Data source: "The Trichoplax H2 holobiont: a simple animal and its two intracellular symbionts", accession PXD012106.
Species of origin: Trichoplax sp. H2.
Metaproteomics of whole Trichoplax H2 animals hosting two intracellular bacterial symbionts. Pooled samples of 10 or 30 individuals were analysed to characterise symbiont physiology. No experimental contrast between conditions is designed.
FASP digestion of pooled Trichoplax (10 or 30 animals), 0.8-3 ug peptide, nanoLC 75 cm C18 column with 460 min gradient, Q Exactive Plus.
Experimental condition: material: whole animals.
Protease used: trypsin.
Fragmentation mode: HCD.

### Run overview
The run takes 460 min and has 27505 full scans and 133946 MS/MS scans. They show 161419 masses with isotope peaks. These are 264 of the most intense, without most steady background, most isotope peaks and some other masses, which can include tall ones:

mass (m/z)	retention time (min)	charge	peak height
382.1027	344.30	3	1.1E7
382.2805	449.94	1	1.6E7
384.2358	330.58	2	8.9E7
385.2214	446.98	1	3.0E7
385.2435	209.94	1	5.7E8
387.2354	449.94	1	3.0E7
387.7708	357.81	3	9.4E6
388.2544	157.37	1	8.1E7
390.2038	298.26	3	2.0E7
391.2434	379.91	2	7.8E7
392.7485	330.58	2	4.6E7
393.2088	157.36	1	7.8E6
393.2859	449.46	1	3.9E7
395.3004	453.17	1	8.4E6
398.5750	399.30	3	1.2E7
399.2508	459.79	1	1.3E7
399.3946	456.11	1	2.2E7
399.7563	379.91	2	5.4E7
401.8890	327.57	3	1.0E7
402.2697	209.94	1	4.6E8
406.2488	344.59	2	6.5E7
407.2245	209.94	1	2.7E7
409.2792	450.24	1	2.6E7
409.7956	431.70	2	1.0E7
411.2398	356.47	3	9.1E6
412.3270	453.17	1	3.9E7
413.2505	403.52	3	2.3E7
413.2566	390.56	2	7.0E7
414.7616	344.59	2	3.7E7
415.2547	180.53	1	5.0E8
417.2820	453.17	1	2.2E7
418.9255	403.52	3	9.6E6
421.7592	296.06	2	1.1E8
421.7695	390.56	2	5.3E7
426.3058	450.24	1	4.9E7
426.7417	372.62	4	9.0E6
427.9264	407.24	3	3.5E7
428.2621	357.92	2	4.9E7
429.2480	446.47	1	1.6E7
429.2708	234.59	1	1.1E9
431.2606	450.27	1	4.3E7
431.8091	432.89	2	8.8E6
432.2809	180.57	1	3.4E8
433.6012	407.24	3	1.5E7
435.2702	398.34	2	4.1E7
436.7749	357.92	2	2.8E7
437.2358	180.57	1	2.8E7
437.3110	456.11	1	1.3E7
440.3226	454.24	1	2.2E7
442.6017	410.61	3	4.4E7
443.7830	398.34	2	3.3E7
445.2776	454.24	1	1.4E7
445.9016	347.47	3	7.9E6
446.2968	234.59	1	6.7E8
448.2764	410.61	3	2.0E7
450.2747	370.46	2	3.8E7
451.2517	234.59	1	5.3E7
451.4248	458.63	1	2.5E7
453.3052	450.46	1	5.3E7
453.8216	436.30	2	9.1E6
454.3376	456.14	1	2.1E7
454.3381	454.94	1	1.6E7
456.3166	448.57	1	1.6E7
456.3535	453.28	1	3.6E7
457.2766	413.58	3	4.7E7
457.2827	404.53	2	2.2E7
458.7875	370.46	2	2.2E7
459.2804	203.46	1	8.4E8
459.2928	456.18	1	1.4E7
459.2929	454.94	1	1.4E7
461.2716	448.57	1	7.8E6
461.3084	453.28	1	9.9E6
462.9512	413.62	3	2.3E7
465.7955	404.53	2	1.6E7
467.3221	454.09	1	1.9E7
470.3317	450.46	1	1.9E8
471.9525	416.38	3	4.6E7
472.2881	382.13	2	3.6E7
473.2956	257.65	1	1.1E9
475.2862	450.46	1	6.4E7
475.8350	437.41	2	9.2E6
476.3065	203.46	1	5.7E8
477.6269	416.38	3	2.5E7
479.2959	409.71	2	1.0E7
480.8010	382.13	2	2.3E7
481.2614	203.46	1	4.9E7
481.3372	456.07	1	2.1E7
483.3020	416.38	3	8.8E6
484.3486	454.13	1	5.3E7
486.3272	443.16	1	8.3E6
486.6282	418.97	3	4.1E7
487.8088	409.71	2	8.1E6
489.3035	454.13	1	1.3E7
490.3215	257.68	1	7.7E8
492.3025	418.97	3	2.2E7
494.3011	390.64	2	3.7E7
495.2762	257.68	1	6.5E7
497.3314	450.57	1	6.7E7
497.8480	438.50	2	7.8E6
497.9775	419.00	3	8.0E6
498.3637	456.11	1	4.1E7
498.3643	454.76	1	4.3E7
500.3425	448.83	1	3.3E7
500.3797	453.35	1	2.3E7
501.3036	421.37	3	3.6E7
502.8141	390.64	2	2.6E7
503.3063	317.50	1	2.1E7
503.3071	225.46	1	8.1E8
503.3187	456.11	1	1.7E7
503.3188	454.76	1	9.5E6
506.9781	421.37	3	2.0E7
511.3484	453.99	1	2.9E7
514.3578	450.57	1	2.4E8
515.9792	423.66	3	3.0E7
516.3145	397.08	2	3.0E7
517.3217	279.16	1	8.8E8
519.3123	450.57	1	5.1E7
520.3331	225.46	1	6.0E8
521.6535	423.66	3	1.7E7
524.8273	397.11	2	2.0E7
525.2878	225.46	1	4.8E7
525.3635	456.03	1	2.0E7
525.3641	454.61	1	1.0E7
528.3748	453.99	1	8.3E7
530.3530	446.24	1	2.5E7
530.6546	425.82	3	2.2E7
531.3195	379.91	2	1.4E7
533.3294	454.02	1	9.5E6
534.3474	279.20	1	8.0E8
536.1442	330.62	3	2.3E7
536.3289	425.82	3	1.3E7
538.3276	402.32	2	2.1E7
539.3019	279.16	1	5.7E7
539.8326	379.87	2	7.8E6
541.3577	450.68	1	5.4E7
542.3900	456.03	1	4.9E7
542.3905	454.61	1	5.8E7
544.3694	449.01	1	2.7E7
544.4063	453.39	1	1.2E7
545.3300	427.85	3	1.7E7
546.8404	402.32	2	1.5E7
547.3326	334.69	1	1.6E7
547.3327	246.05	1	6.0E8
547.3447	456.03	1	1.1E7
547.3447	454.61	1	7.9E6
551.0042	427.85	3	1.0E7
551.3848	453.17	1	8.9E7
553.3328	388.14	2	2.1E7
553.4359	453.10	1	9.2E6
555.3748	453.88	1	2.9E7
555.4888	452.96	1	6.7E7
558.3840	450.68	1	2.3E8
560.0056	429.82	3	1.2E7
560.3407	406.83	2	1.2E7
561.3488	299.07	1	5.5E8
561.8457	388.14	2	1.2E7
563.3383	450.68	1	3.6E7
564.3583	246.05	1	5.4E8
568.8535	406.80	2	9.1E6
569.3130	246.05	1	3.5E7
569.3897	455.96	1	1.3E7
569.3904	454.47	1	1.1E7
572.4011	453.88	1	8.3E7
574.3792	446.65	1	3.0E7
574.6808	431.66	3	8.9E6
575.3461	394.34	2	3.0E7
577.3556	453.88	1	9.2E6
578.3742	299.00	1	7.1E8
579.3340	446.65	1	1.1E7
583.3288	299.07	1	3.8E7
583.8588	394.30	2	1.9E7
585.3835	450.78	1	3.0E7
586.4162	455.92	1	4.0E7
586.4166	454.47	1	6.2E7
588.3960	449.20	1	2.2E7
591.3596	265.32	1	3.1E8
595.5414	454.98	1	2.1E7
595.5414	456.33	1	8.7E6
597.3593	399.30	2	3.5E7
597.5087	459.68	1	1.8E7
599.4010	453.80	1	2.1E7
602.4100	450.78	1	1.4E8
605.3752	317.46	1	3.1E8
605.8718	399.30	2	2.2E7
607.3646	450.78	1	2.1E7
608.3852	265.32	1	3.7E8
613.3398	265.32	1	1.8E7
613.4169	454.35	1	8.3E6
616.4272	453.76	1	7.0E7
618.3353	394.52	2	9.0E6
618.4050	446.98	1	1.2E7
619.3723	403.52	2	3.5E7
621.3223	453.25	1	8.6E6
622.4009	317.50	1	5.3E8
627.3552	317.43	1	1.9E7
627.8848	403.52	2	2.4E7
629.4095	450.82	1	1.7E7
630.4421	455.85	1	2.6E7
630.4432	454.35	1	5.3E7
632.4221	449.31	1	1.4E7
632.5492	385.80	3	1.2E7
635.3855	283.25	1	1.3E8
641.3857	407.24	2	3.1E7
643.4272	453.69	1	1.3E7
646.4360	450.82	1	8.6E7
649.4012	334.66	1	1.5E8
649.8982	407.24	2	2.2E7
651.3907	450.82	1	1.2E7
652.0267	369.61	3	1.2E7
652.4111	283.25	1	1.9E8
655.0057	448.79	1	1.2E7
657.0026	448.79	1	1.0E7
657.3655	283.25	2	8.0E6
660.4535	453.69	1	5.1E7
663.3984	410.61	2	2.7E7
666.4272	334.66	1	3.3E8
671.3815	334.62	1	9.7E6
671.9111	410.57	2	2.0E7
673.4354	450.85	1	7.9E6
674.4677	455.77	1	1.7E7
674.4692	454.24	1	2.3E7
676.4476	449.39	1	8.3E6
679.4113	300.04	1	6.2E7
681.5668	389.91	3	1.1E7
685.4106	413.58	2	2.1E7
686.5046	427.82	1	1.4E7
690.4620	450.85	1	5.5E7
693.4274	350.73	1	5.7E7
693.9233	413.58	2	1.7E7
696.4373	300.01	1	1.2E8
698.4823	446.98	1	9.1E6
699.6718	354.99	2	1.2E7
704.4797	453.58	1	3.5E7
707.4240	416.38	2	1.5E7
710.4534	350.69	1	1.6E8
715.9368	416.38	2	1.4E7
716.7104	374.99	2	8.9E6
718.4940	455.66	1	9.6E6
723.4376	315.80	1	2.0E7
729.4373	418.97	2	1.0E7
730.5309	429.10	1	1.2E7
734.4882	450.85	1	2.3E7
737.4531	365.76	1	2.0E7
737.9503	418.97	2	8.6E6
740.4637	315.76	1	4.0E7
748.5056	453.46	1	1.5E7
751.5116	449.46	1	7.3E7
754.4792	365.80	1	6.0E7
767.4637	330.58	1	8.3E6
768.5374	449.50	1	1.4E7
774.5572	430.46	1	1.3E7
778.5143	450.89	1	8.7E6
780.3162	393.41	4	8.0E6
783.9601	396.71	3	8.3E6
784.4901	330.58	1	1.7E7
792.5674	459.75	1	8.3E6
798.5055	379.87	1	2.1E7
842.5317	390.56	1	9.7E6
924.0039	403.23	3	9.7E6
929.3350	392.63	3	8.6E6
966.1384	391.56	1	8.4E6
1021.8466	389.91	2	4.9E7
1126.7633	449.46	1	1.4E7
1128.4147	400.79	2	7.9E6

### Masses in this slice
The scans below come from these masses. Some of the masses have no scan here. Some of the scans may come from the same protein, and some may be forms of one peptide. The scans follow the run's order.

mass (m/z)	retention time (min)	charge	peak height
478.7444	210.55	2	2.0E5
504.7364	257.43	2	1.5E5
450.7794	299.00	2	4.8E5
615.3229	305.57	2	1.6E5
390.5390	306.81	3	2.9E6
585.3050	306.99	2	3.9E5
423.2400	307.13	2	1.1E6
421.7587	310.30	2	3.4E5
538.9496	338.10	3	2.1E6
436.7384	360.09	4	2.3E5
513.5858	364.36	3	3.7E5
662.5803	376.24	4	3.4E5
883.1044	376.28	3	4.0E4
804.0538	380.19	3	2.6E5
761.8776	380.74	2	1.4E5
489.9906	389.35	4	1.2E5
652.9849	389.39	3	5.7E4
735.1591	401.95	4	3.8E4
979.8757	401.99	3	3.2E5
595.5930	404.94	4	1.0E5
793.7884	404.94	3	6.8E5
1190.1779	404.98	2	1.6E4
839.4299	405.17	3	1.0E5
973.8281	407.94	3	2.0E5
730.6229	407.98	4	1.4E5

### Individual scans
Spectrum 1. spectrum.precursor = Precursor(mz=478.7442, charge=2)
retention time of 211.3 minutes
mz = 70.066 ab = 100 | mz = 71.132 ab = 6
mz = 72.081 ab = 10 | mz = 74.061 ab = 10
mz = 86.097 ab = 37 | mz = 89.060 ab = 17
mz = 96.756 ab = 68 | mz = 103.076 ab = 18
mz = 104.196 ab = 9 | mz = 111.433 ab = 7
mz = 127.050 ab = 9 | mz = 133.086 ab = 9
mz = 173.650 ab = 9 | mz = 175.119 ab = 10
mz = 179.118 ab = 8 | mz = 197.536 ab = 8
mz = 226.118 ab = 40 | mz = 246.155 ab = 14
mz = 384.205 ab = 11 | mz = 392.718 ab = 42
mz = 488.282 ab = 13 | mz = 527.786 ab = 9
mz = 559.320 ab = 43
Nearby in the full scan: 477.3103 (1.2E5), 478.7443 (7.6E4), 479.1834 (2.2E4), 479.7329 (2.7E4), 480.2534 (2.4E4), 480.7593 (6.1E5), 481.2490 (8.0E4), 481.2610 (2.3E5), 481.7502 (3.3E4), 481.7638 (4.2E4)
Fragment annotation:
70.066: immonium P
86.097: immonium L/I
175.119: y1
226.118: internal PQ
246.155: y2
384.205: y7-17^2
392.718: y7^2
488.282: y4
559.320: y5
Matches:
- GDPQALEAR, probability 99%
From: Heat shock protein 60 (TRIADDRAFT_54071, B3RR11, Trichoplax adhaerens)

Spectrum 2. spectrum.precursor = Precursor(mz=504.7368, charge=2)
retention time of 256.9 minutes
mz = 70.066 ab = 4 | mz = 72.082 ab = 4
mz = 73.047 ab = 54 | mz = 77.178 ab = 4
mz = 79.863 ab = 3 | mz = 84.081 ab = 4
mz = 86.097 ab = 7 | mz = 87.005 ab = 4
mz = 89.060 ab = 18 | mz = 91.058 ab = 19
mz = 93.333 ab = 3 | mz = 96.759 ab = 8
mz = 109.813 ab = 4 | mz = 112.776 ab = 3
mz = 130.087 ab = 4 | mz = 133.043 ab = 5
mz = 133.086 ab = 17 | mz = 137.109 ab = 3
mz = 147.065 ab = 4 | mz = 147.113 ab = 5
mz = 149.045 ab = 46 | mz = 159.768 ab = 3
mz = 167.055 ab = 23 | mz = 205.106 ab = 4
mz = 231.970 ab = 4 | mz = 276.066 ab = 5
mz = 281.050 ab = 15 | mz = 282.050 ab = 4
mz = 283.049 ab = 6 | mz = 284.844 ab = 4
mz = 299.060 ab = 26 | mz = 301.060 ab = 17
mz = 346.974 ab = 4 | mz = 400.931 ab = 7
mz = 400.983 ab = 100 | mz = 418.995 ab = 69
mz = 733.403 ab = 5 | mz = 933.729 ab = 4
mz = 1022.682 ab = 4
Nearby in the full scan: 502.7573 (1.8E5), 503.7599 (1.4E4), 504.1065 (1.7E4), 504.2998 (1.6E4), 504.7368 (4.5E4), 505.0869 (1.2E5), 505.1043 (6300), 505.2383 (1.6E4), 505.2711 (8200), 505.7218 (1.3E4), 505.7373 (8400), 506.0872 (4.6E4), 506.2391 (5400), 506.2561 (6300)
Fragment annotation:
84.081: immonium K-17
86.097: immonium L/I
130.087: y1-17
133.043: a1
147.113: y1
276.066: b2
733.403: y7
Matches:
- C(+57.02)DASLDSIK, probability 90%
From: Heat shock protein 60 (TRIADDRAFT_54071, B3RR11, Trichoplax adhaerens)

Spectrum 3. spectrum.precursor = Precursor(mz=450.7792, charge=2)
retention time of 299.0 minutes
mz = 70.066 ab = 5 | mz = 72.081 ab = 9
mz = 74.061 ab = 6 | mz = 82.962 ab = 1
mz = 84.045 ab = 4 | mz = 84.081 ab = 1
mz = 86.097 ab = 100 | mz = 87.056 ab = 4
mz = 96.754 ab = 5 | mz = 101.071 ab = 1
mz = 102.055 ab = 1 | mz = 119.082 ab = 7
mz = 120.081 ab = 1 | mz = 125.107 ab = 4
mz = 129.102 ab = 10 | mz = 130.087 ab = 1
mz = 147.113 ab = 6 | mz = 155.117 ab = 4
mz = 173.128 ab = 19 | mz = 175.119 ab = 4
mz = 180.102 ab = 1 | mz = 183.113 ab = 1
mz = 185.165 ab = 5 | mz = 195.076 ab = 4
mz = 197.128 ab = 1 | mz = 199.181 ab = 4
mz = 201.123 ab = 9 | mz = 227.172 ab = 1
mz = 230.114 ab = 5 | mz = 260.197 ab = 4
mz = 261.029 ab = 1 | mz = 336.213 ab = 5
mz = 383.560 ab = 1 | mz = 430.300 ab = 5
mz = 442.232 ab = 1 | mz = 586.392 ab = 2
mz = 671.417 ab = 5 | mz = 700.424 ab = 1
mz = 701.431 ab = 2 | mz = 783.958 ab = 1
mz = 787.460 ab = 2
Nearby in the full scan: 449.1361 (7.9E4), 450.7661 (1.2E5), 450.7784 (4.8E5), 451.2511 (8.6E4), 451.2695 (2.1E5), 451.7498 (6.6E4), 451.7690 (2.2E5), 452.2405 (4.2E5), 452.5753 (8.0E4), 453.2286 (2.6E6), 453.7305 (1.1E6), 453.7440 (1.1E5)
Fragment annotation:
72.081: immonium V
84.081: immonium K-17
86.097: immonium L/I
87.056: immonium N
129.102: y1-18
130.087: y1-17
147.113: y1
173.128: a2
183.113: b2-18
201.123: b2
260.197: y2
430.300: y4
586.392: y6
700.424: y7
787.460: y8
Matches:
- LSNGVAVLK, probability 99%
From: Heat shock protein 60 (TRIADDRAFT_54071, B3RR11, Trichoplax adhaerens)

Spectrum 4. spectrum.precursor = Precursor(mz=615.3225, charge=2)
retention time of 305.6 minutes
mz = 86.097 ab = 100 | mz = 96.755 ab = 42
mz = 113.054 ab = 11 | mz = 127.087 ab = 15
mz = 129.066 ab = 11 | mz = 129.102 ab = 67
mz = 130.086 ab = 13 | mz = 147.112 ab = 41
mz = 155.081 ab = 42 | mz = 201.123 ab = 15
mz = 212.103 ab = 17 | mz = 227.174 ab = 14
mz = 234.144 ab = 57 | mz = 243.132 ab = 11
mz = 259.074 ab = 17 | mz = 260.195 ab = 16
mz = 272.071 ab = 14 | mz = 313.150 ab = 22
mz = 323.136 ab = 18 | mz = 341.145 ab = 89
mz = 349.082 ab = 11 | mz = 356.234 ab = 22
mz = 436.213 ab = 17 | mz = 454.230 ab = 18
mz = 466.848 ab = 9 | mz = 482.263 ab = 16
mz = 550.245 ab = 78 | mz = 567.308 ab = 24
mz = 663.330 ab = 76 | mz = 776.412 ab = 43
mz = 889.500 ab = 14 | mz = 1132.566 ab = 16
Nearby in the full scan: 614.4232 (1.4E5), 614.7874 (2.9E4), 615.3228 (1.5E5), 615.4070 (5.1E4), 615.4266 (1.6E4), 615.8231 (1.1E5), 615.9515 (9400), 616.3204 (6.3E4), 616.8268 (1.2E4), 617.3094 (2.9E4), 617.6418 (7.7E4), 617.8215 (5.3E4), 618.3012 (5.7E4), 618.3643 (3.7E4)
Fragment annotation:
86.097: immonium L/I
127.087: a2
129.102: y1-18
130.086: y1-17
147.112: y1
155.081: b2
212.103: b3
227.174: internal LI
234.144: y2
243.132: internal EL
313.150: a4
323.136: b4-18
341.145: b4
436.213: b5-18
454.230: b5
550.245: y6
567.308: b6
663.330: y7
776.412: y8
889.500: y9
Matches:
- PGGELILGGSDSK, probability 99%
From: Peptidase A1 domain-containing protein (TRIADDRAFT_36909, B3RJC6, Trichoplax adhaerens)

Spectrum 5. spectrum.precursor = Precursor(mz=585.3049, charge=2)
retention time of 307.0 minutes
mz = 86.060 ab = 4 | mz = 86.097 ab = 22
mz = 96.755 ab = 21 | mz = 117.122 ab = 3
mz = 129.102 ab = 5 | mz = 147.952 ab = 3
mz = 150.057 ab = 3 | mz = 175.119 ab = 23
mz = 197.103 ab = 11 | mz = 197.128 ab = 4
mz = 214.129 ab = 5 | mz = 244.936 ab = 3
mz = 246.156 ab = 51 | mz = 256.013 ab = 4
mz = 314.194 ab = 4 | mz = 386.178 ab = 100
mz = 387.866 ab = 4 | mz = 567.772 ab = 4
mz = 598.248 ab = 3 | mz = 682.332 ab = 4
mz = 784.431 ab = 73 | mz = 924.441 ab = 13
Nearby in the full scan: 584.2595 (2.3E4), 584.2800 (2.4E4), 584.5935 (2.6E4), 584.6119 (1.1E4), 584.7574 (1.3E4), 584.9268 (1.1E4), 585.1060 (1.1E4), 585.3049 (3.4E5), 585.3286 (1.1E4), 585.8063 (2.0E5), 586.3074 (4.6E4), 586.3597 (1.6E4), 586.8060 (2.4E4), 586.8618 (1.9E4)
Fragment annotation:
86.097: immonium L/I
175.119: y1
197.103: b2-17
214.129: b2
246.156: y2
386.178: b4
682.332: b7
784.431: y7
Matches:
- GRGDPQALEAR, probability 99%
From: Heat shock protein 60 (TRIADDRAFT_54071, B3RR11, Trichoplax adhaerens)

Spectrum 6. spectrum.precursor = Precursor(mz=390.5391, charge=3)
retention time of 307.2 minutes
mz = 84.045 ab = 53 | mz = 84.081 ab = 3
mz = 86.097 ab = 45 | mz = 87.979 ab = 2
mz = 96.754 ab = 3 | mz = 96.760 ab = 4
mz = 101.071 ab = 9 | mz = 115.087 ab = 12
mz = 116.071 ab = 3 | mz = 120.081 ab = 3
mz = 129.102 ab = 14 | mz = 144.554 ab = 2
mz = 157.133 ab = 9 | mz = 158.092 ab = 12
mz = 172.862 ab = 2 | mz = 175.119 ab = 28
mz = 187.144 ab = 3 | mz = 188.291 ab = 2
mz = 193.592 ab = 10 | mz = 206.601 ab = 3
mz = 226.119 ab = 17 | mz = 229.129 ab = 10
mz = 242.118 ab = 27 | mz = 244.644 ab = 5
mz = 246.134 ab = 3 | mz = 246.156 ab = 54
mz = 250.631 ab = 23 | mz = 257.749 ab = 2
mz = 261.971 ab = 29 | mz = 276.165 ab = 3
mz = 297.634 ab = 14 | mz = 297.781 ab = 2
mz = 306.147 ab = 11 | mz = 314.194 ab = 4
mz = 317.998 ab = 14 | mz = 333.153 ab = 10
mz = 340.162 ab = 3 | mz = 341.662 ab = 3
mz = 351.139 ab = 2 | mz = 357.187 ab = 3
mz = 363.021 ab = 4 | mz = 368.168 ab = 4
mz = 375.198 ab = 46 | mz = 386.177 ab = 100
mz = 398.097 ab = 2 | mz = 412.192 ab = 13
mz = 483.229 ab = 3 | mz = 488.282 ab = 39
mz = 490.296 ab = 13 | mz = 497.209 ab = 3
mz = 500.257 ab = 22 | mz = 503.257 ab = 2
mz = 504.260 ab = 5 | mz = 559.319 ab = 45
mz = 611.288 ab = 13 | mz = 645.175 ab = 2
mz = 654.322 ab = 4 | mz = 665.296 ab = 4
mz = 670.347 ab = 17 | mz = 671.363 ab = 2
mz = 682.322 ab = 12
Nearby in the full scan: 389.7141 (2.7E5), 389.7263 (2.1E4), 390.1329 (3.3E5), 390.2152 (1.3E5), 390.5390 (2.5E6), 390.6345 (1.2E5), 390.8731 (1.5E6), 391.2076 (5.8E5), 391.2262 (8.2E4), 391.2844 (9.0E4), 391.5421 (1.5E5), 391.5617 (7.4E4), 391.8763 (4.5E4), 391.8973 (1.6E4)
The same neutral mass as scan 5, at another charge and at about the same time. Recurring here: scan 5's b4, b7, y1 and y2.
Fragment annotation:
84.045: immonium E-18
86.097: immonium L/I
101.071: immonium Q
158.092: y1-17
175.119: y1
193.592: b4^2
226.119: internal PQ
229.129: y2-17
242.118: b5^2
244.644: y4^2
246.156: y2
297.634: b6-17^2
306.147: b6^2
333.153: b7-17^2
341.662: b7^2
357.187: y3-18
368.168: b4-18
375.198: y3
386.177: b4
483.229: b5
488.282: y4
559.319: y5
611.288: b6
665.296: b7-17
670.347: y6-17
682.322: b7
Matches:
- GRGDPQALEAR, probability 99%
From: Heat shock protein 60 (TRIADDRAFT_54071, B3RR11, Trichoplax adhaerens)

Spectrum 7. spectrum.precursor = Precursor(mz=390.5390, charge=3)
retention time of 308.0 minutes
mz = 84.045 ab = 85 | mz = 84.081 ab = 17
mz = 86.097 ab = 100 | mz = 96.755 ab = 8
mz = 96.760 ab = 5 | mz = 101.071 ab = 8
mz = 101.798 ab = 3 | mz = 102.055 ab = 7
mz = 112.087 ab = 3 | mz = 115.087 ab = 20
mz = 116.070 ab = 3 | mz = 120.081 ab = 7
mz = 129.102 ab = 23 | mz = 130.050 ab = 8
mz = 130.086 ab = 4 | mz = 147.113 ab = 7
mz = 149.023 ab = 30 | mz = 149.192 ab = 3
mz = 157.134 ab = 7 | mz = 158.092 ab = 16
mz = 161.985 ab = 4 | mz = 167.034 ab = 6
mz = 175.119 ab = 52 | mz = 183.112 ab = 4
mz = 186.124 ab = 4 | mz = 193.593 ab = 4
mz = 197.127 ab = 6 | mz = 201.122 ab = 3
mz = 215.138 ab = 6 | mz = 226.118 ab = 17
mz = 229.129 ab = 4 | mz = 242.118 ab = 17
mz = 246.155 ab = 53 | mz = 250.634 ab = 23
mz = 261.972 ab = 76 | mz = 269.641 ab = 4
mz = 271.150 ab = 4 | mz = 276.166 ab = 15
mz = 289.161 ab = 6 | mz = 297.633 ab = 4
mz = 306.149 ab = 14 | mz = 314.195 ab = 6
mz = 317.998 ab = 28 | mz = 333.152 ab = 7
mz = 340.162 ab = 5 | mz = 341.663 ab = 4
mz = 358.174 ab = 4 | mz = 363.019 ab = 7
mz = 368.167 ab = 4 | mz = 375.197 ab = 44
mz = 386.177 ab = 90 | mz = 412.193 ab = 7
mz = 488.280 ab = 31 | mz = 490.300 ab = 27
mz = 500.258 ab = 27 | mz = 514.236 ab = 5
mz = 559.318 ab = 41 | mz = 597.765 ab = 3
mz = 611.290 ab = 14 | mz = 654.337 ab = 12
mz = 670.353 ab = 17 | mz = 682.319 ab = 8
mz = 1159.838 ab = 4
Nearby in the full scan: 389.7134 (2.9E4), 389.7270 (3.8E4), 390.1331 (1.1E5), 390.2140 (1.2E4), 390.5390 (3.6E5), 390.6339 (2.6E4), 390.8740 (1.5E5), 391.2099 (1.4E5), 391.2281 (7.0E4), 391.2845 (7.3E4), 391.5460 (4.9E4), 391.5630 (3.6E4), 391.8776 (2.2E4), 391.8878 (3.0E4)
Same neutral mass as scan 5, at another charge. Shared peaks include that scan's b4, b7, y1 and y2.
Fragment annotation:
84.045: immonium E-18
86.097: immonium L/I
101.071: immonium Q
102.055: immonium E
112.087: immonium R-17
158.092: y1-17
175.119: y1
193.593: b4^2
226.118: internal PQ
229.129: y2-17
242.118: b5^2
246.155: y2
271.150: b3
297.633: b6-17^2
306.149: b6^2
333.152: b7-17^2
341.663: b7^2
358.174: y3-17
368.167: b4-18
375.197: y3
386.177: b4
488.280: y4
559.318: y5
611.290: b6
670.353: y6-17
682.319: b7
Matches:
- GRGDPQALEAR, probability 99%
From: Heat shock protein 60 (TRIADDRAFT_54071, B3RR11, Trichoplax adhaerens)

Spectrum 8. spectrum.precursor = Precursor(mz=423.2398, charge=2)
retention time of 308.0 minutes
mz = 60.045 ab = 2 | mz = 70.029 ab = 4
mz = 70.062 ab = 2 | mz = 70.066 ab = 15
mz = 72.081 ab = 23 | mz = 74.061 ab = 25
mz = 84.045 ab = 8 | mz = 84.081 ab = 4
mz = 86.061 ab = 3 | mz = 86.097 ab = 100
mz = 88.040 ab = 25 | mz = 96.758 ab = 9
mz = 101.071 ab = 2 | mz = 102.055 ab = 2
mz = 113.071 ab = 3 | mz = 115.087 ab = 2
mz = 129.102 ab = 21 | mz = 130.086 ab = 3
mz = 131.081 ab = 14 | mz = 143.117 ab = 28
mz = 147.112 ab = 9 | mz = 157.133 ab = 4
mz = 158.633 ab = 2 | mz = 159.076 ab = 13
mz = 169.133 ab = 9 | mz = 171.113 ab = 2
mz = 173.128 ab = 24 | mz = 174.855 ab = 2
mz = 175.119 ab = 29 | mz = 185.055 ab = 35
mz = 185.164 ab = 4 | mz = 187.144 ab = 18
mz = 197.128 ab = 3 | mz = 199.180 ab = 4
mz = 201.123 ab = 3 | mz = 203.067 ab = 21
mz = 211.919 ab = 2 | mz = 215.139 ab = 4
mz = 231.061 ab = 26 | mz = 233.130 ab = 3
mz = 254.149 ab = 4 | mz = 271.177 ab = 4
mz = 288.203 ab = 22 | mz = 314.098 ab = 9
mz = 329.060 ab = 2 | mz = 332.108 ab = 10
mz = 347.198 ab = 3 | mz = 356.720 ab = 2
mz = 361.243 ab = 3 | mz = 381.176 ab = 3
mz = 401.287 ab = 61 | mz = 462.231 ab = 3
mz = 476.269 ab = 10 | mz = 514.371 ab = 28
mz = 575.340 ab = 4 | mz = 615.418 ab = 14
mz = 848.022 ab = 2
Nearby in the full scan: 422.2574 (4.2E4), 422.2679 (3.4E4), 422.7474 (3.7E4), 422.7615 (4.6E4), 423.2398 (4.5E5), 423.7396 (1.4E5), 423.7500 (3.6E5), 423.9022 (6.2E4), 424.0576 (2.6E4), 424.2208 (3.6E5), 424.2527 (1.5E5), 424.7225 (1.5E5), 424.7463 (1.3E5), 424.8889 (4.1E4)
Fragment annotation:
74.061: immonium T
86.097: immonium L/I
88.040: a1
175.119: y1
187.144: internal TL-28
197.128: internal TL-18
203.067: a2
215.139: internal TL
231.061: b2
271.177: y2-17
288.203: y2
314.098: b3-18
332.108: b3
356.720: y6-18^2
401.287: y3
514.371: y4
615.418: y5
Matches:
- DDTLILR, probability 99%
From: Heat shock protein 60 (TRIADDRAFT_54071, B3RR11, Trichoplax adhaerens)

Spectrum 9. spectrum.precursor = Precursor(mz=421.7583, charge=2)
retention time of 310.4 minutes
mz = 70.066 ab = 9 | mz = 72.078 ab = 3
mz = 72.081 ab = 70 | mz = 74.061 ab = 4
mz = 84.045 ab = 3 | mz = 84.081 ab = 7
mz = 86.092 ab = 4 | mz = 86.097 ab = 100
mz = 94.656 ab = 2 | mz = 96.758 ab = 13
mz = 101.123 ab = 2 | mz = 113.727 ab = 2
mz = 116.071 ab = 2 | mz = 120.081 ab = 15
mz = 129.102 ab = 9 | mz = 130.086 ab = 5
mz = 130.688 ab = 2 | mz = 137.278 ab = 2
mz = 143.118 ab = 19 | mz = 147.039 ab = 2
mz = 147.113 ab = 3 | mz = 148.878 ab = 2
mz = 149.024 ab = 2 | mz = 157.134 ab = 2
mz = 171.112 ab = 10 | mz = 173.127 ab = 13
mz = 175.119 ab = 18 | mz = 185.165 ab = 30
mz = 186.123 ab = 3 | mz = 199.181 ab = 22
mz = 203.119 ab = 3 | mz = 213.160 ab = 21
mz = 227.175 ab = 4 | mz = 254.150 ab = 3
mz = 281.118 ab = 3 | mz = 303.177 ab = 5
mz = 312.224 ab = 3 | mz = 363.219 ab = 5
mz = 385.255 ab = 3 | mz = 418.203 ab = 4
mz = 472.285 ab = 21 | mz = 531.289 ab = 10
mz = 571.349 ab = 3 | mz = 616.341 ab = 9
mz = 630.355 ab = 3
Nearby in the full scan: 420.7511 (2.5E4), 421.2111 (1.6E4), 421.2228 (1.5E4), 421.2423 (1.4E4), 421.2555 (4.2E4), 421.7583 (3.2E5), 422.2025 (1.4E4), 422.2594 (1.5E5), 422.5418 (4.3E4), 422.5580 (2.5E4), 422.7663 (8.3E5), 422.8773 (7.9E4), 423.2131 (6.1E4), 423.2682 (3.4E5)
Fragment annotation:
72.081: immonium V
86.097: immonium L/I
175.119: y1
185.165: a2
213.160: b2
303.177: y3
312.224: b3
363.219: y7-18^2
418.203: y4
531.289: y5
630.355: y6
Matches:
- VLVLDAGR, probability 95%
From: Multidrug resistance-associated protein 1 (TRIADDRAFT_51152, B3SCI9, Trichoplax adhaerens)

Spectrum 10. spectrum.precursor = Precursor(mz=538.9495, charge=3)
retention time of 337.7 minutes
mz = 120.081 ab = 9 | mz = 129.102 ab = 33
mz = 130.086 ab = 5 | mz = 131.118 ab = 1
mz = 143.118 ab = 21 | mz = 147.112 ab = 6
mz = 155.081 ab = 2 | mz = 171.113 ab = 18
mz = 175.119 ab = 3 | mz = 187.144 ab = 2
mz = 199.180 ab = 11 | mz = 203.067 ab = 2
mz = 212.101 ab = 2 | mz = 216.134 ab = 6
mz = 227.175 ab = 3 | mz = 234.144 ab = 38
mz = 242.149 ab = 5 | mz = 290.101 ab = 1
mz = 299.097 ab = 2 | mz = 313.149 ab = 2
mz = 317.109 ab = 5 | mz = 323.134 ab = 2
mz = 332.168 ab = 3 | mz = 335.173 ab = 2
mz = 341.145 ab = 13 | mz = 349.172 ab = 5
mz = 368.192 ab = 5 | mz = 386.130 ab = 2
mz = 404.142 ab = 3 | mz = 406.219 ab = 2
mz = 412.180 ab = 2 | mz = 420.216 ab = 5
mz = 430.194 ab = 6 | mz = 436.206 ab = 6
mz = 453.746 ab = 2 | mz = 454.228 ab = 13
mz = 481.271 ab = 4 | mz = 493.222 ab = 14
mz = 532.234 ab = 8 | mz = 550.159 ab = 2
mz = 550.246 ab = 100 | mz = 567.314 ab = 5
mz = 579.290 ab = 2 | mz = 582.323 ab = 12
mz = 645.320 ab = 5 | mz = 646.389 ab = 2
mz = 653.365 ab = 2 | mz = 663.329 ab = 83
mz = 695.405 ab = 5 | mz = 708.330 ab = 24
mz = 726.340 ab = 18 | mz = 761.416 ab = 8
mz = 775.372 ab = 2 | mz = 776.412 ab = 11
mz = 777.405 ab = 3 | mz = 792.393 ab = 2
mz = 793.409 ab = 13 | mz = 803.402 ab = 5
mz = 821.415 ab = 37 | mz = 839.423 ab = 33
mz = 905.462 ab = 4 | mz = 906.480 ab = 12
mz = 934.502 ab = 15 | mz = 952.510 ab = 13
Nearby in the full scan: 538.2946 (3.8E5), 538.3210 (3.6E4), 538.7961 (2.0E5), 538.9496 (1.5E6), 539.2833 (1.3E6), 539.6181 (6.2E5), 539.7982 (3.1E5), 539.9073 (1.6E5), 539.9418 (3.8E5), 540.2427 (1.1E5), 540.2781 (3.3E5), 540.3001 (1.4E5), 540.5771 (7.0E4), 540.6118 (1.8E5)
Relative to scan 4, this peptide measures about 385.20 Da heavier. Shared peaks include that scan's y1, y2, y6, y7 and y8. Shifted by that mass: that scan's b4 to 726.340 (b8 here), b5 to 839.423 (b9 here), b6 to 952.510 (b10 here).
Fragment annotation:
129.102: y1-18
130.086: y1-17
143.118: internal LG-28
147.112: y1
155.081: internal PG
171.113: internal LG
199.180: internal LI-28
203.067: internal SD
212.101: internal PGG
216.134: y2-18
227.175: internal LI
234.144: y2
317.109: internal GGSD
332.168: y7^2
341.145: internal PGGE
349.172: y3
368.192: b4-18
420.216: b9^2
436.206: y4
454.228: internal PGGEL
493.222: y5
532.234: y6-18
550.246: y6
567.314: internal PGGELI
579.290: b7-18
645.320: y7-18
663.329: y7
708.330: b8-18
726.340: b8
776.412: y8
821.415: b9-18
839.423: b9
934.502: b10-18
952.510: b10
Matches:
- EGAKPGGELILGGSDSK, probability 99%
From: Peptidase A1 domain-containing protein (TRIADDRAFT_36909, B3RJC6, Trichoplax adhaerens)

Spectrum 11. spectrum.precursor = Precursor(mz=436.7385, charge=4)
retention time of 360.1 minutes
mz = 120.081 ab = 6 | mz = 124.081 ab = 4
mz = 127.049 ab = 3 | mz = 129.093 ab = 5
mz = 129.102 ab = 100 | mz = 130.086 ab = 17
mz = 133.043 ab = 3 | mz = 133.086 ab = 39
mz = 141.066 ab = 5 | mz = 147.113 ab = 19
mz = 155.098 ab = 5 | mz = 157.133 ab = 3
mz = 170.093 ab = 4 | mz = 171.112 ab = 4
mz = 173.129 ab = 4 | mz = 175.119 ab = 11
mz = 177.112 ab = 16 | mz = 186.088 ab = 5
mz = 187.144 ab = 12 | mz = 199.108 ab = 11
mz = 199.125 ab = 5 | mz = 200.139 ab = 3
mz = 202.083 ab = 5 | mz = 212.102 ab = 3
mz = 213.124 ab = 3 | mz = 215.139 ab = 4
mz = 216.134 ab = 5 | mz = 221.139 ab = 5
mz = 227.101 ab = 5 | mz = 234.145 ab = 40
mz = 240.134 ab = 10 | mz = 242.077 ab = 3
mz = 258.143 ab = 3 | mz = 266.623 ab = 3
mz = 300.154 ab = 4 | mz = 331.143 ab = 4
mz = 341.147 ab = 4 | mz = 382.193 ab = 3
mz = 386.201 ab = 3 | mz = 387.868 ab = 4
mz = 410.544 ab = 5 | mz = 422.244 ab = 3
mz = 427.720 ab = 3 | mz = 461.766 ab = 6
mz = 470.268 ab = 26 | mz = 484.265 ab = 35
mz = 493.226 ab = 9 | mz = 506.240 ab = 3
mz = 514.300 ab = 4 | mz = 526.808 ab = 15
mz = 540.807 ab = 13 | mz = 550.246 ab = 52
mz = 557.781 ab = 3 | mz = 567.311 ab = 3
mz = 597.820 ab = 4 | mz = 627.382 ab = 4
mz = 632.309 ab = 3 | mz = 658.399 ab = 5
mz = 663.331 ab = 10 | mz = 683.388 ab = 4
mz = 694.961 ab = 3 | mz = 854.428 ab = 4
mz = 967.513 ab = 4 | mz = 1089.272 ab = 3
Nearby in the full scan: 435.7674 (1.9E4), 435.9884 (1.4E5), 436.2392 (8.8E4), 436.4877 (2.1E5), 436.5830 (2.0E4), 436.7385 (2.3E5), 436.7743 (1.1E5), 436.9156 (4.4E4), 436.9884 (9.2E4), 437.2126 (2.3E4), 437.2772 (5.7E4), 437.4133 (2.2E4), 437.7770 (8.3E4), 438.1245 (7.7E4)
Fragment annotation:
129.102: y1-18
130.086: y1-17
147.113: y1
202.083: internal GGS
212.102: internal PGG
216.134: y2-18
234.145: y2
240.134: b2-18
258.143: b2
266.623: y6-18^2
300.154: internal GEL
341.147: internal PGGE
386.201: b4
427.720: b9^2
484.265: b10^2
493.226: y5
514.300: b5
540.807: b11^2
550.246: y6
557.781: y12-18^2
567.311: internal PGGELI
663.331: y7
854.428: b9
967.513: b10
Matches:
- KEGAKPGGELILGGSDSK isolated at M+1, probability 99%
From: Peptidase A1 domain-containing protein (TRIADDRAFT_36909, B3RJC6, Trichoplax adhaerens)

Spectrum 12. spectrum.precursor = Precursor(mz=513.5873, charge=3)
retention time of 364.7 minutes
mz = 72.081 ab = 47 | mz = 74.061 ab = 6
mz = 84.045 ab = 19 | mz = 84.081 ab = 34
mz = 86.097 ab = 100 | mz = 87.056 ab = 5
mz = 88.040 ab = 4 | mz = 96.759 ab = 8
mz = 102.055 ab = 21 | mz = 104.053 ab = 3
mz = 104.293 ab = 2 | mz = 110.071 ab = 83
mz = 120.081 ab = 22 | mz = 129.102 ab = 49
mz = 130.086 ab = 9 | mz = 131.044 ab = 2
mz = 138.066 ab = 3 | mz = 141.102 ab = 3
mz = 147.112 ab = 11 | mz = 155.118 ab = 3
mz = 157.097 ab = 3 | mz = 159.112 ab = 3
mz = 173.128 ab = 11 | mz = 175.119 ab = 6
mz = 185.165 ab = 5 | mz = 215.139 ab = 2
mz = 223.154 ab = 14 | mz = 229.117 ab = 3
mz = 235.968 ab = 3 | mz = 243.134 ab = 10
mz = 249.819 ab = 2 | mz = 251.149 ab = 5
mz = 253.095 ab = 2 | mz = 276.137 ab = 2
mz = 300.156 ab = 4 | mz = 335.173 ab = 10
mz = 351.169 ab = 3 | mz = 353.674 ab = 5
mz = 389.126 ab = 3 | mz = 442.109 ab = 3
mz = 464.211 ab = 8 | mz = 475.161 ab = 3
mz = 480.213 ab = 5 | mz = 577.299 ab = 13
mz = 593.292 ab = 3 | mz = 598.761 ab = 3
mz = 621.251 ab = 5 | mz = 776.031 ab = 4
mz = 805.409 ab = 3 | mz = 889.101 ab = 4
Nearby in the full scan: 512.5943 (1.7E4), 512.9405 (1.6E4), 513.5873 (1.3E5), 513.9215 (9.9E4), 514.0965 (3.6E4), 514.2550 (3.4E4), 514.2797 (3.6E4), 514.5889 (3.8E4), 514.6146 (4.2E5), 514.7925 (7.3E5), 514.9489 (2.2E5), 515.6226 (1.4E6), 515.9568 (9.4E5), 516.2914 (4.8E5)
Fragment annotation:
72.081: immonium V
74.061: y1^2
84.045: immonium E-18
84.081: immonium K-17
86.097: immonium L/I
88.040: immonium D
102.055: immonium E
104.053: immonium M
129.102: y1-18
130.086: y1-17
147.112: y1
300.156: internal IEG
335.173: y3
464.211: y4
577.299: y5
621.251: b5
805.409: y7
Matches:
- TM(+15.99)KDELEVIEGMK, probability 98%
From: Heat shock protein 60 (TRIADDRAFT_54071, B3RR11, Trichoplax adhaerens)

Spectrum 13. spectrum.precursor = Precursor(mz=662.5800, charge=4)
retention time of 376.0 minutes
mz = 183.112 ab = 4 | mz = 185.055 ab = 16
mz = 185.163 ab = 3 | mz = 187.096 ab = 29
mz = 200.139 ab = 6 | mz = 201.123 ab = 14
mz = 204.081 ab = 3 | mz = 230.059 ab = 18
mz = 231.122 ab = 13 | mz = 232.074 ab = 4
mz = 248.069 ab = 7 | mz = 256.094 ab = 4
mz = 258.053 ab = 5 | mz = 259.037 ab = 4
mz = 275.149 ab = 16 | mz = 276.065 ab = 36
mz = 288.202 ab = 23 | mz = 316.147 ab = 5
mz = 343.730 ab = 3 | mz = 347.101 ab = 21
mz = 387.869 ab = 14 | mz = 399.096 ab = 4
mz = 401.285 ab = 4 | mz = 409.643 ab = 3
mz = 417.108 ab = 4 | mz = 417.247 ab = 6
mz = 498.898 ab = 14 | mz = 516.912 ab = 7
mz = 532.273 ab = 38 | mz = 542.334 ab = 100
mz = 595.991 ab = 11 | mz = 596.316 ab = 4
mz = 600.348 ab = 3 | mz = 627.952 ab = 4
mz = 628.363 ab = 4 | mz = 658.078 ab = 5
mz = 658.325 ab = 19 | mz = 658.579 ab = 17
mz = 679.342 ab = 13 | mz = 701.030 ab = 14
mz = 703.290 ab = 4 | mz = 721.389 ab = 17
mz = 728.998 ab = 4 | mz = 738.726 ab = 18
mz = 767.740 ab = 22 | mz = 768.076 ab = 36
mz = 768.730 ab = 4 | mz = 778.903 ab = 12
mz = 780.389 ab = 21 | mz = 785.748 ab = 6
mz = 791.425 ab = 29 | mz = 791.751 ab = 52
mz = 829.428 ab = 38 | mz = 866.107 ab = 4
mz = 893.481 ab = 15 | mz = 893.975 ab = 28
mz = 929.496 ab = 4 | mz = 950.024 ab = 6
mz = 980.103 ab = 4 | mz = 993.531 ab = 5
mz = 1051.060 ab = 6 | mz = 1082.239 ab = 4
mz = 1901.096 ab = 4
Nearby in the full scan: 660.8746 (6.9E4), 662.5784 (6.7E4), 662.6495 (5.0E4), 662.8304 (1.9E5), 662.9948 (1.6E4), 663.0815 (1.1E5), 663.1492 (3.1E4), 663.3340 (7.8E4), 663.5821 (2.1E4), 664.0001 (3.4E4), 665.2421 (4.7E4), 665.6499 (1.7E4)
Fragment annotation:
183.112: internal SL-18
201.123: internal SL
248.069: a2
258.053: b2-18
276.065: b2
288.202: y2
316.147: internal SLD
347.101: b3
401.285: y3
542.334: y9^2
595.991: y15^3
658.078: precursor-18^4
658.325: precursor-17^4
658.579: precursor-17^4 isotope
701.030: y18^3
721.389: y12^2
738.726: y19^3
767.740: y20^3
768.076: y20^3 isotope
778.903: y13^2
791.425: y21^3
829.428: y14^2
893.481: y15^2
893.975: y15^2 isotope
950.024: y16^2
993.531: y17^2
1051.060: y18^2
Matches:
- C(+57.02)DASLDSIKTDNEDQRIGVEIIR, probability 99%
From: Heat shock protein 60 (TRIADDRAFT_54071, B3RR11, Trichoplax adhaerens)

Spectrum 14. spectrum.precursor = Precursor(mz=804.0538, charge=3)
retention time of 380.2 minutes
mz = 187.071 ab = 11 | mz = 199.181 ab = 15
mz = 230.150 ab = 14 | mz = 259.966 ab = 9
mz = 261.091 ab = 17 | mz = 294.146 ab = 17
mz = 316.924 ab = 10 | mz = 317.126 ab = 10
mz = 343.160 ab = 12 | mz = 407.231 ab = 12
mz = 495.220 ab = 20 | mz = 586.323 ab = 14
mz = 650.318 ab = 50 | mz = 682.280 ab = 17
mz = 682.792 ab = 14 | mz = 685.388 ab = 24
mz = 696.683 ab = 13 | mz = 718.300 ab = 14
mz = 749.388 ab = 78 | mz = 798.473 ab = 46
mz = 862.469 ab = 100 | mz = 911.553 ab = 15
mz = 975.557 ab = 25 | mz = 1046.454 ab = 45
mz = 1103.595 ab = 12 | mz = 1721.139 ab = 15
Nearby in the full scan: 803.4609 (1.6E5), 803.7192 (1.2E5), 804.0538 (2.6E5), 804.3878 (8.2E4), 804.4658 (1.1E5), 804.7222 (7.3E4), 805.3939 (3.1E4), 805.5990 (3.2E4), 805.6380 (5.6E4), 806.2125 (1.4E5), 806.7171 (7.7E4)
Fragment annotation:
187.071: internal EG
230.150: y2-64
261.091: internal ME
294.146: y2
317.126: a3
343.160: internal VDQ
407.231: y3
650.318: y5
685.388: y6-64
749.388: y6
798.473: y7-64
862.469: y7
911.553: y8-64
975.557: y8
1046.454: b11
1103.595: y10
Matches:
- SPC(+57.02)STIASNAGMEGAIIVDQIM(+15.99)K isolated at M+1, probability 90%
From: Heat shock protein 60 (TRIADDRAFT_54071, B3RR11, Trichoplax adhaerens)

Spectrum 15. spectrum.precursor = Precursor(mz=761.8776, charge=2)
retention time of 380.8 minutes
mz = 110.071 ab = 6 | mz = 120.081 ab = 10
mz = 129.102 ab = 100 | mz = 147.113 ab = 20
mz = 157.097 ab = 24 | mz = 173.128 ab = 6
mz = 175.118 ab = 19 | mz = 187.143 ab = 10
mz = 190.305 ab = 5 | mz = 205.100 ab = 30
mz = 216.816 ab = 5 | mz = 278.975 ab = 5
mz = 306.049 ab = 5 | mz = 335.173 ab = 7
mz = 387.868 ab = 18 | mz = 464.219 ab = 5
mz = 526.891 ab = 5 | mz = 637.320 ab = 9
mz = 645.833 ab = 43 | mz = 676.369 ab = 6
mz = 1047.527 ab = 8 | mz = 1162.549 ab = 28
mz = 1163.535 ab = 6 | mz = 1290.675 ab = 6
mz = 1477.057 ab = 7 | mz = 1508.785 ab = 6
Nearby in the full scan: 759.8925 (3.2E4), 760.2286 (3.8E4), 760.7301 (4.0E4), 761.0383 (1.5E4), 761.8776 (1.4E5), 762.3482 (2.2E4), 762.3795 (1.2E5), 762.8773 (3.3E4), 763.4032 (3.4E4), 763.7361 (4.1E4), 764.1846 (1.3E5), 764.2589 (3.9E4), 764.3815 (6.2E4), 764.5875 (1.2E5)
Compared with scan 12, the neutral mass is about 16.00 Da lighter. The peaks in common include scan 12's y1, y3 and y4.
Fragment annotation:
129.102: y1-18
147.113: y1
205.100: a2
335.173: y3
464.219: y4
637.320: y11-17^2
645.833: y11^2
676.369: y6
1047.527: y9
1162.549: y10
1290.675: y11
Matches:
- TMKDELEVIEGMK, probability 99%
From: Heat shock protein 60 (TRIADDRAFT_54071, B3RR11, Trichoplax adhaerens)

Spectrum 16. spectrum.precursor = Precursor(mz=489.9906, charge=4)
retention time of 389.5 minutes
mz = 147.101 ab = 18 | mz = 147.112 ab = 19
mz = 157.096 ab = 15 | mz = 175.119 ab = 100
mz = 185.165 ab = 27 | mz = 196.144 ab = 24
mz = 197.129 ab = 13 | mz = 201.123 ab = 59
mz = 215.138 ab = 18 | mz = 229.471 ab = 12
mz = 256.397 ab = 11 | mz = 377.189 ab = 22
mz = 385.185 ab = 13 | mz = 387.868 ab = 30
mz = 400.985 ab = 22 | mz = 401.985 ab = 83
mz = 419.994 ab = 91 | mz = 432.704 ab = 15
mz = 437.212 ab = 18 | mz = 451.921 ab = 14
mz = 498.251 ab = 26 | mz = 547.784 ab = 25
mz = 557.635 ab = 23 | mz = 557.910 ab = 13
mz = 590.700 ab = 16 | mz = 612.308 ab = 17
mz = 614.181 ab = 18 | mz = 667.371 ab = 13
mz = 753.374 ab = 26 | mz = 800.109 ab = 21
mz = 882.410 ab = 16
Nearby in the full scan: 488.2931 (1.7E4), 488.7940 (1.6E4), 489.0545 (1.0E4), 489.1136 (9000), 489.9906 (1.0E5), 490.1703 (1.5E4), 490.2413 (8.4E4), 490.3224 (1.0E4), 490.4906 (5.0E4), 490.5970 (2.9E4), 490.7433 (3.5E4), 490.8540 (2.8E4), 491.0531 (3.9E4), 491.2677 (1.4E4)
Fragment annotation:
175.119: y1
377.189: b3
432.704: y7-18^2
437.212: y3
498.251: y8^2
547.784: y9^2
612.308: y10^2
753.374: y6
882.410: y7
Matches:
- TM(+15.99)KDELEVIEGMKFDR, probability 99%
From: Heat shock protein 60 (TRIADDRAFT_54071, B3RR11, Trichoplax adhaerens)

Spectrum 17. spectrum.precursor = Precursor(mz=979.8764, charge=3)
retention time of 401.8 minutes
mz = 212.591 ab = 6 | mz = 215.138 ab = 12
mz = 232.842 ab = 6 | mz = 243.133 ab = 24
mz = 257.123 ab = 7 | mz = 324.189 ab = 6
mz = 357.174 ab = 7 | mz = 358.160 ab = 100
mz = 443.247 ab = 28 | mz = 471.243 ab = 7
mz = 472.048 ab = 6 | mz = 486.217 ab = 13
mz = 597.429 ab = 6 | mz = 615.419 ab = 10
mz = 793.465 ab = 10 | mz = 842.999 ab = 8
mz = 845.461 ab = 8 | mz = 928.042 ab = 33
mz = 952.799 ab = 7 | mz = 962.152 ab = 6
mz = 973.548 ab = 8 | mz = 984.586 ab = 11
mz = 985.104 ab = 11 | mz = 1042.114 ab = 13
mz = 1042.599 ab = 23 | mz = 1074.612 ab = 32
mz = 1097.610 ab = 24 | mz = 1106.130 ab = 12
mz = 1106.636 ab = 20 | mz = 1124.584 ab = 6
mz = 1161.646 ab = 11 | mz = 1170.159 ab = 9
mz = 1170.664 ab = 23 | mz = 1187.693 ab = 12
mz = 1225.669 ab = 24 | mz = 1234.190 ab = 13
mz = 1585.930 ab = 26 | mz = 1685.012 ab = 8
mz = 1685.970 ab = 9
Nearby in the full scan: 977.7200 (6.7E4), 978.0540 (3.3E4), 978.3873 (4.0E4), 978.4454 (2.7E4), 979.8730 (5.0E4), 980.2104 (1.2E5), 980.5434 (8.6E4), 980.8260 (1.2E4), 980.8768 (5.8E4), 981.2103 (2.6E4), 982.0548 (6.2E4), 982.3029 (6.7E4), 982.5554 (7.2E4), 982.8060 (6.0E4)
Fragment annotation:
215.138: a2
243.133: b2
257.123: internal QQ
357.174: internal DIQ
358.160: b3
443.247: a4
471.243: b4
486.217: internal EDIQ
615.419: y5
793.465: y14^2
842.999: y15^2
845.461: y7
928.042: y17^2
973.548: y8
984.586: y18^2
1042.114: y19^2
1074.612: y9
1097.610: y20-17^2
1106.130: y20^2
1106.636: y20^2 isotope
1161.646: y21-17^2
1170.159: y21^2
1170.664: y10-17
1187.693: y10
1225.669: y22-17^2
1234.190: y22^2
1585.930: y14
1685.012: y15
Matches:
- IEDIQQQDLGIVGEIVITKDDTLILR, probability 99%
From: Heat shock protein 60 (TRIADDRAFT_54071, B3RR11, Trichoplax adhaerens)

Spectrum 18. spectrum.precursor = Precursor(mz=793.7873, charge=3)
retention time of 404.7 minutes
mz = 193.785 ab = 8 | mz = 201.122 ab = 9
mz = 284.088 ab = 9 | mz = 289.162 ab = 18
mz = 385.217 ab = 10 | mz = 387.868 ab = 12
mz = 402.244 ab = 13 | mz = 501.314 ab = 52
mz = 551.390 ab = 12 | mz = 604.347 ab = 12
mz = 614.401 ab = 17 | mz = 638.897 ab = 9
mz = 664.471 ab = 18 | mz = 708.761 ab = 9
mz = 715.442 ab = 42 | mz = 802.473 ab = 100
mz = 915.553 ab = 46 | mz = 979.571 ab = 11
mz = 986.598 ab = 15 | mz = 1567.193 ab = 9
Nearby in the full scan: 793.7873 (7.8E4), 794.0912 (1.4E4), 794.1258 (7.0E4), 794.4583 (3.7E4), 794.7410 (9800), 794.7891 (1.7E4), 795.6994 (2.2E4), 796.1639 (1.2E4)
Fragment annotation:
201.122: internal LS
289.162: y2
385.217: y3-17
402.244: y3
501.314: y4
551.390: b5
604.347: b11^2
614.401: y5
664.471: b6
715.442: y6
802.473: y7
915.553: y8
979.571: b9
986.598: y9
Matches:
- KPLVIIAEDIDGEALSTLVLNR, probability 99%
From: Heat shock protein 60 (TRIADDRAFT_54071, B3RR11, Trichoplax adhaerens)

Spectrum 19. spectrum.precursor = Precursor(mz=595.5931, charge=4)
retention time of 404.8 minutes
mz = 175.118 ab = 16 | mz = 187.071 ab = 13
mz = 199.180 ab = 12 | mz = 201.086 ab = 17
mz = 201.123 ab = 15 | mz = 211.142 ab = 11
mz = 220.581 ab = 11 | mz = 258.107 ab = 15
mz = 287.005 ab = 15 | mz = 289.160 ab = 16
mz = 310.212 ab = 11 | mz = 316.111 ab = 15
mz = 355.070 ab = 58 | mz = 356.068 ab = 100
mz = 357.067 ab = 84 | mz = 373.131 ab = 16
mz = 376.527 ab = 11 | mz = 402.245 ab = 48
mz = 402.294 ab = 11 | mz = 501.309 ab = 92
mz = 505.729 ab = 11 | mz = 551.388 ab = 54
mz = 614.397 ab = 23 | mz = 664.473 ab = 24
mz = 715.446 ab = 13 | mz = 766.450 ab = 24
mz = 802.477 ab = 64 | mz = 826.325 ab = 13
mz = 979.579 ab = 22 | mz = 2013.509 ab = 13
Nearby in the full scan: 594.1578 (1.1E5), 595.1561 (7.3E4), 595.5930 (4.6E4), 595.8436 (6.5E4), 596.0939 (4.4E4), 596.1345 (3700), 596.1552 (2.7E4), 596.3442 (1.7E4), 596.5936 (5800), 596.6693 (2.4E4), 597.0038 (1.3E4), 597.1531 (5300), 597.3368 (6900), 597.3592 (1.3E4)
Same neutral mass as scan 18, in a different charge state and at about the same time. Shared peaks include that scan's b6, b9, y2, y3, y4, y5, y6 and y7.
Fragment annotation:
175.118: y1
187.071: internal GE
201.086: internal AE
201.123: internal LS
211.142: b4-17^2
258.107: internal GEA
289.160: y2
310.212: internal PLV
316.111: internal AED
402.245: y3
501.309: y4
551.388: b5
614.397: y5
664.473: b6
715.446: y6
802.477: y7
979.579: b9
Matches:
- KPLVIIAEDIDGEALSTLVLNR, probability 90%
From: Heat shock protein 60 (TRIADDRAFT_54071, B3RR11, Trichoplax adhaerens)

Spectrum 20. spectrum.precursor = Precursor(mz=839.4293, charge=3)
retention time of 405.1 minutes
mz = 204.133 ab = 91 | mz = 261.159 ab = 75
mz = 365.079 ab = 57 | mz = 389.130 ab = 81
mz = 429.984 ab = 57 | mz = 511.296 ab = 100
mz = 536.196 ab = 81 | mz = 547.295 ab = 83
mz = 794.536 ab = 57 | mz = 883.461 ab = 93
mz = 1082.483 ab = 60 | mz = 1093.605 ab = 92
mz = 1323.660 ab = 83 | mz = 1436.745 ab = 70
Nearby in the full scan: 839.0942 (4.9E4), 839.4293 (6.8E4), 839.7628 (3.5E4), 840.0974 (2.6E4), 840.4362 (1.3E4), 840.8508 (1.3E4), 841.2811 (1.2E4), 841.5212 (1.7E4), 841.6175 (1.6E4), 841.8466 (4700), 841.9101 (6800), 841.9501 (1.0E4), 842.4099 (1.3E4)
Fragment annotation:
204.133: y2
261.159: internal IF
389.130: internal SDAD
511.296: y5
547.295: y11^2
883.461: y9
1093.605: y11
1323.660: y13
1436.745: y14
Matches:
- AVFSDADIFLLDDPLSAVDAHVGK isolated at M+1, probability 90%
From: Multidrug resistance-associated protein 1 (TRIADDRAFT_51152, B3SCI9, Trichoplax adhaerens)

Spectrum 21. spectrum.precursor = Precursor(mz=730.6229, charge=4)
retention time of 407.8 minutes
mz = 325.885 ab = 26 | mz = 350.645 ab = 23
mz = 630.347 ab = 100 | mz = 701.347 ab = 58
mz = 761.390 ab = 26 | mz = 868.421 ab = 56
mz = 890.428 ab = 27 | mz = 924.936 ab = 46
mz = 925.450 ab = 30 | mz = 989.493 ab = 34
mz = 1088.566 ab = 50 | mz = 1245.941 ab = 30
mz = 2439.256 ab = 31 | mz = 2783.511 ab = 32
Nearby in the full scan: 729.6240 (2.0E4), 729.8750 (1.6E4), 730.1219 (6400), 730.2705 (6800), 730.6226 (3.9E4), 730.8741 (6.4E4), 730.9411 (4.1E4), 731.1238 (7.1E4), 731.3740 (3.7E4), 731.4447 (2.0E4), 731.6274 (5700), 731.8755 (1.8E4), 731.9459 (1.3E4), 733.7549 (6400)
Fragment annotation:
630.347: y5
701.347: b8
761.390: y6
868.421: y15^2
890.428: y7
989.493: y8
1088.566: y9
Matches:
- TAITDAAGVASLLSTAEC(+57.02)VVVEMPKEEK, probability 90%
From: Heat shock protein 60 (TRIADDRAFT_54071, B3RR11, Trichoplax adhaerens)

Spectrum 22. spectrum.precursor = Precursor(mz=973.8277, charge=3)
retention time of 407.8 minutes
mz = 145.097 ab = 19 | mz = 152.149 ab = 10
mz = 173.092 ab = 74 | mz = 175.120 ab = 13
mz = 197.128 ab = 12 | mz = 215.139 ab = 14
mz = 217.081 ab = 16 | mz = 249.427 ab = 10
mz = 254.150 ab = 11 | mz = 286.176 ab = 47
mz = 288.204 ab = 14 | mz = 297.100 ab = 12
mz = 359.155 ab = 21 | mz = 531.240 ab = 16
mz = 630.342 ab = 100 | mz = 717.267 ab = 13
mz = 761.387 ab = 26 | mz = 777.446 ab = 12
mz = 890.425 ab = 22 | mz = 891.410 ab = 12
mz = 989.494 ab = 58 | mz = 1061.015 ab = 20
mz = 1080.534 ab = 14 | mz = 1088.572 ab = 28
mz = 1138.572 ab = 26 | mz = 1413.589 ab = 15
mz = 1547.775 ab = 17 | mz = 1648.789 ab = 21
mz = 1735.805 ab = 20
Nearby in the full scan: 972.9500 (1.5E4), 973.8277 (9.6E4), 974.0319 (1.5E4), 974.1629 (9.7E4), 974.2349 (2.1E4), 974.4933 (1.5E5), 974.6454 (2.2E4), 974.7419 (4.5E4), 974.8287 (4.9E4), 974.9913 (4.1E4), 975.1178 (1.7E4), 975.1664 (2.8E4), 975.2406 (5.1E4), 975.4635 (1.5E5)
Same neutral mass as scan 21, at another charge and at about the same time. The peaks in common include that scan's y5, y6, y7, y8 and y9.
Fragment annotation:
145.097: a2
173.092: b2
197.128: internal IT-18
215.139: internal IT
217.081: internal TD
286.176: b3
359.155: internal TDAA
630.342: y5
761.387: y6
890.425: y7
989.494: y8
1088.572: y9
1138.572: y21^2
1648.789: y14
1735.805: y15
Matches:
- TAITDAAGVASLLSTAEC(+57.02)VVVEMPKEEK, probability 90%
From: Heat shock protein 60 (TRIADDRAFT_54071, B3RR11, Trichoplax adhaerens)

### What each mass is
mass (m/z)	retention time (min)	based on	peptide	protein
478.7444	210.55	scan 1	GDPQALEAR	Heat shock protein 60 (B3RR11)
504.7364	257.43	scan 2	C(+57.02)DASLDSIK	Heat shock protein 60 (B3RR11)
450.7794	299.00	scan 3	LSNGVAVLK	Heat shock protein 60 (B3RR11)
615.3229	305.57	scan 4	PGGELILGGSDSK	Peptidase A1 domain-containing protein (B3RJC6)
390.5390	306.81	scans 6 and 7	GRGDPQALEAR	Heat shock protein 60 (B3RR11)
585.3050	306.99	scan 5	GRGDPQALEAR	Heat shock protein 60 (B3RR11)
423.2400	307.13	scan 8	DDTLILR	Heat shock protein 60 (B3RR11)
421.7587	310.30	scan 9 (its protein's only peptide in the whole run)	VLVLDAGR	Multidrug resistance-associated protein 1 (B3SCI9) (rests on one peptide)
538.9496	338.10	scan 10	EGAKPGGELILGGSDSK	Peptidase A1 domain-containing protein (B3RJC6)
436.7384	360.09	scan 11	KEGAKPGGELILGGSDSK isolated at M+1	Peptidase A1 domain-containing protein (B3RJC6)
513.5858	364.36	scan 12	TM(+15.99)KDELEVIEGMK	Heat shock protein 60 (B3RR11)
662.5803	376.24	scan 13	C(+57.02)DASLDSIKTDNEDQRIGVEIIR	Heat shock protein 60 (B3RR11)
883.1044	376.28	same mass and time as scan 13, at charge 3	C(+57.02)DASLDSIKTDNEDQRIGVEIIR	Heat shock protein 60 (B3RR11)
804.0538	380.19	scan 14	SPC(+57.02)STIASNAGMEGAIIVDQIM(+15.99)K isolated at M+1	Heat shock protein 60 (B3RR11)
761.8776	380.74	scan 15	TMKDELEVIEGMK	Heat shock protein 60 (B3RR11)
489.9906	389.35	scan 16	TM(+15.99)KDELEVIEGMKFDR	Heat shock protein 60 (B3RR11)
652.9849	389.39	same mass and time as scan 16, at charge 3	TM(+15.99)KDELEVIEGMKFDR	Heat shock protein 60 (B3RR11)
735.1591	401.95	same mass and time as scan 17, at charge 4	IEDIQQQDLGIVGEIVITKDDTLILR	Heat shock protein 60 (B3RR11)
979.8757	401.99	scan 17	IEDIQQQDLGIVGEIVITKDDTLILR	Heat shock protein 60 (B3RR11)
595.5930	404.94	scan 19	KPLVIIAEDIDGEALSTLVLNR	Heat shock protein 60 (B3RR11)
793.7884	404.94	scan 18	KPLVIIAEDIDGEALSTLVLNR	Heat shock protein 60 (B3RR11)
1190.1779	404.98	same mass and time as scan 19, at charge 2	KPLVIIAEDIDGEALSTLVLNR	Heat shock protein 60 (B3RR11)
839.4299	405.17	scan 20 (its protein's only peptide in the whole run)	AVFSDADIFLLDDPLSAVDAHVGK isolated at M+1	Multidrug resistance-associated protein 1 (B3SCI9) (rests on one peptide)
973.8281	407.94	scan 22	TAITDAAGVASLLSTAEC(+57.02)VVVEMPKEEK	Heat shock protein 60 (B3RR11)
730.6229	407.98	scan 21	TAITDAAGVASLLSTAEC(+57.02)VVVEMPKEEK	Heat shock protein 60 (B3RR11)

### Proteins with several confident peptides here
- Scans 1, 2, 3, 5, 6, 7, 8, 12, 13, 14, 15, 16, 17, 18, 19, 21 and 22: 12 peptides of Heat shock protein 60 (TRIADDRAFT_54071, B3RR11, Trichoplax adhaerens). These scans cover residues 207-222, 270-291, 335-371, 398-406, 448-470, 475-497 and 528-555 of its 578 residues.
- Scans 4, 10 and 11: 3 peptides of Peptidase A1 domain-containing protein (TRIADDRAFT_36909, B3RJC6, Trichoplax adhaerens). These scans cover residues 214-231 of its 389 residues.
- Scans 9 and 20: 2 peptides of Multidrug resistance-associated protein 1 (TRIADDRAFT_51152, B3SCI9, Trichoplax adhaerens). These scans cover residues 561-584 and 1269-1276 of its 1304 residues.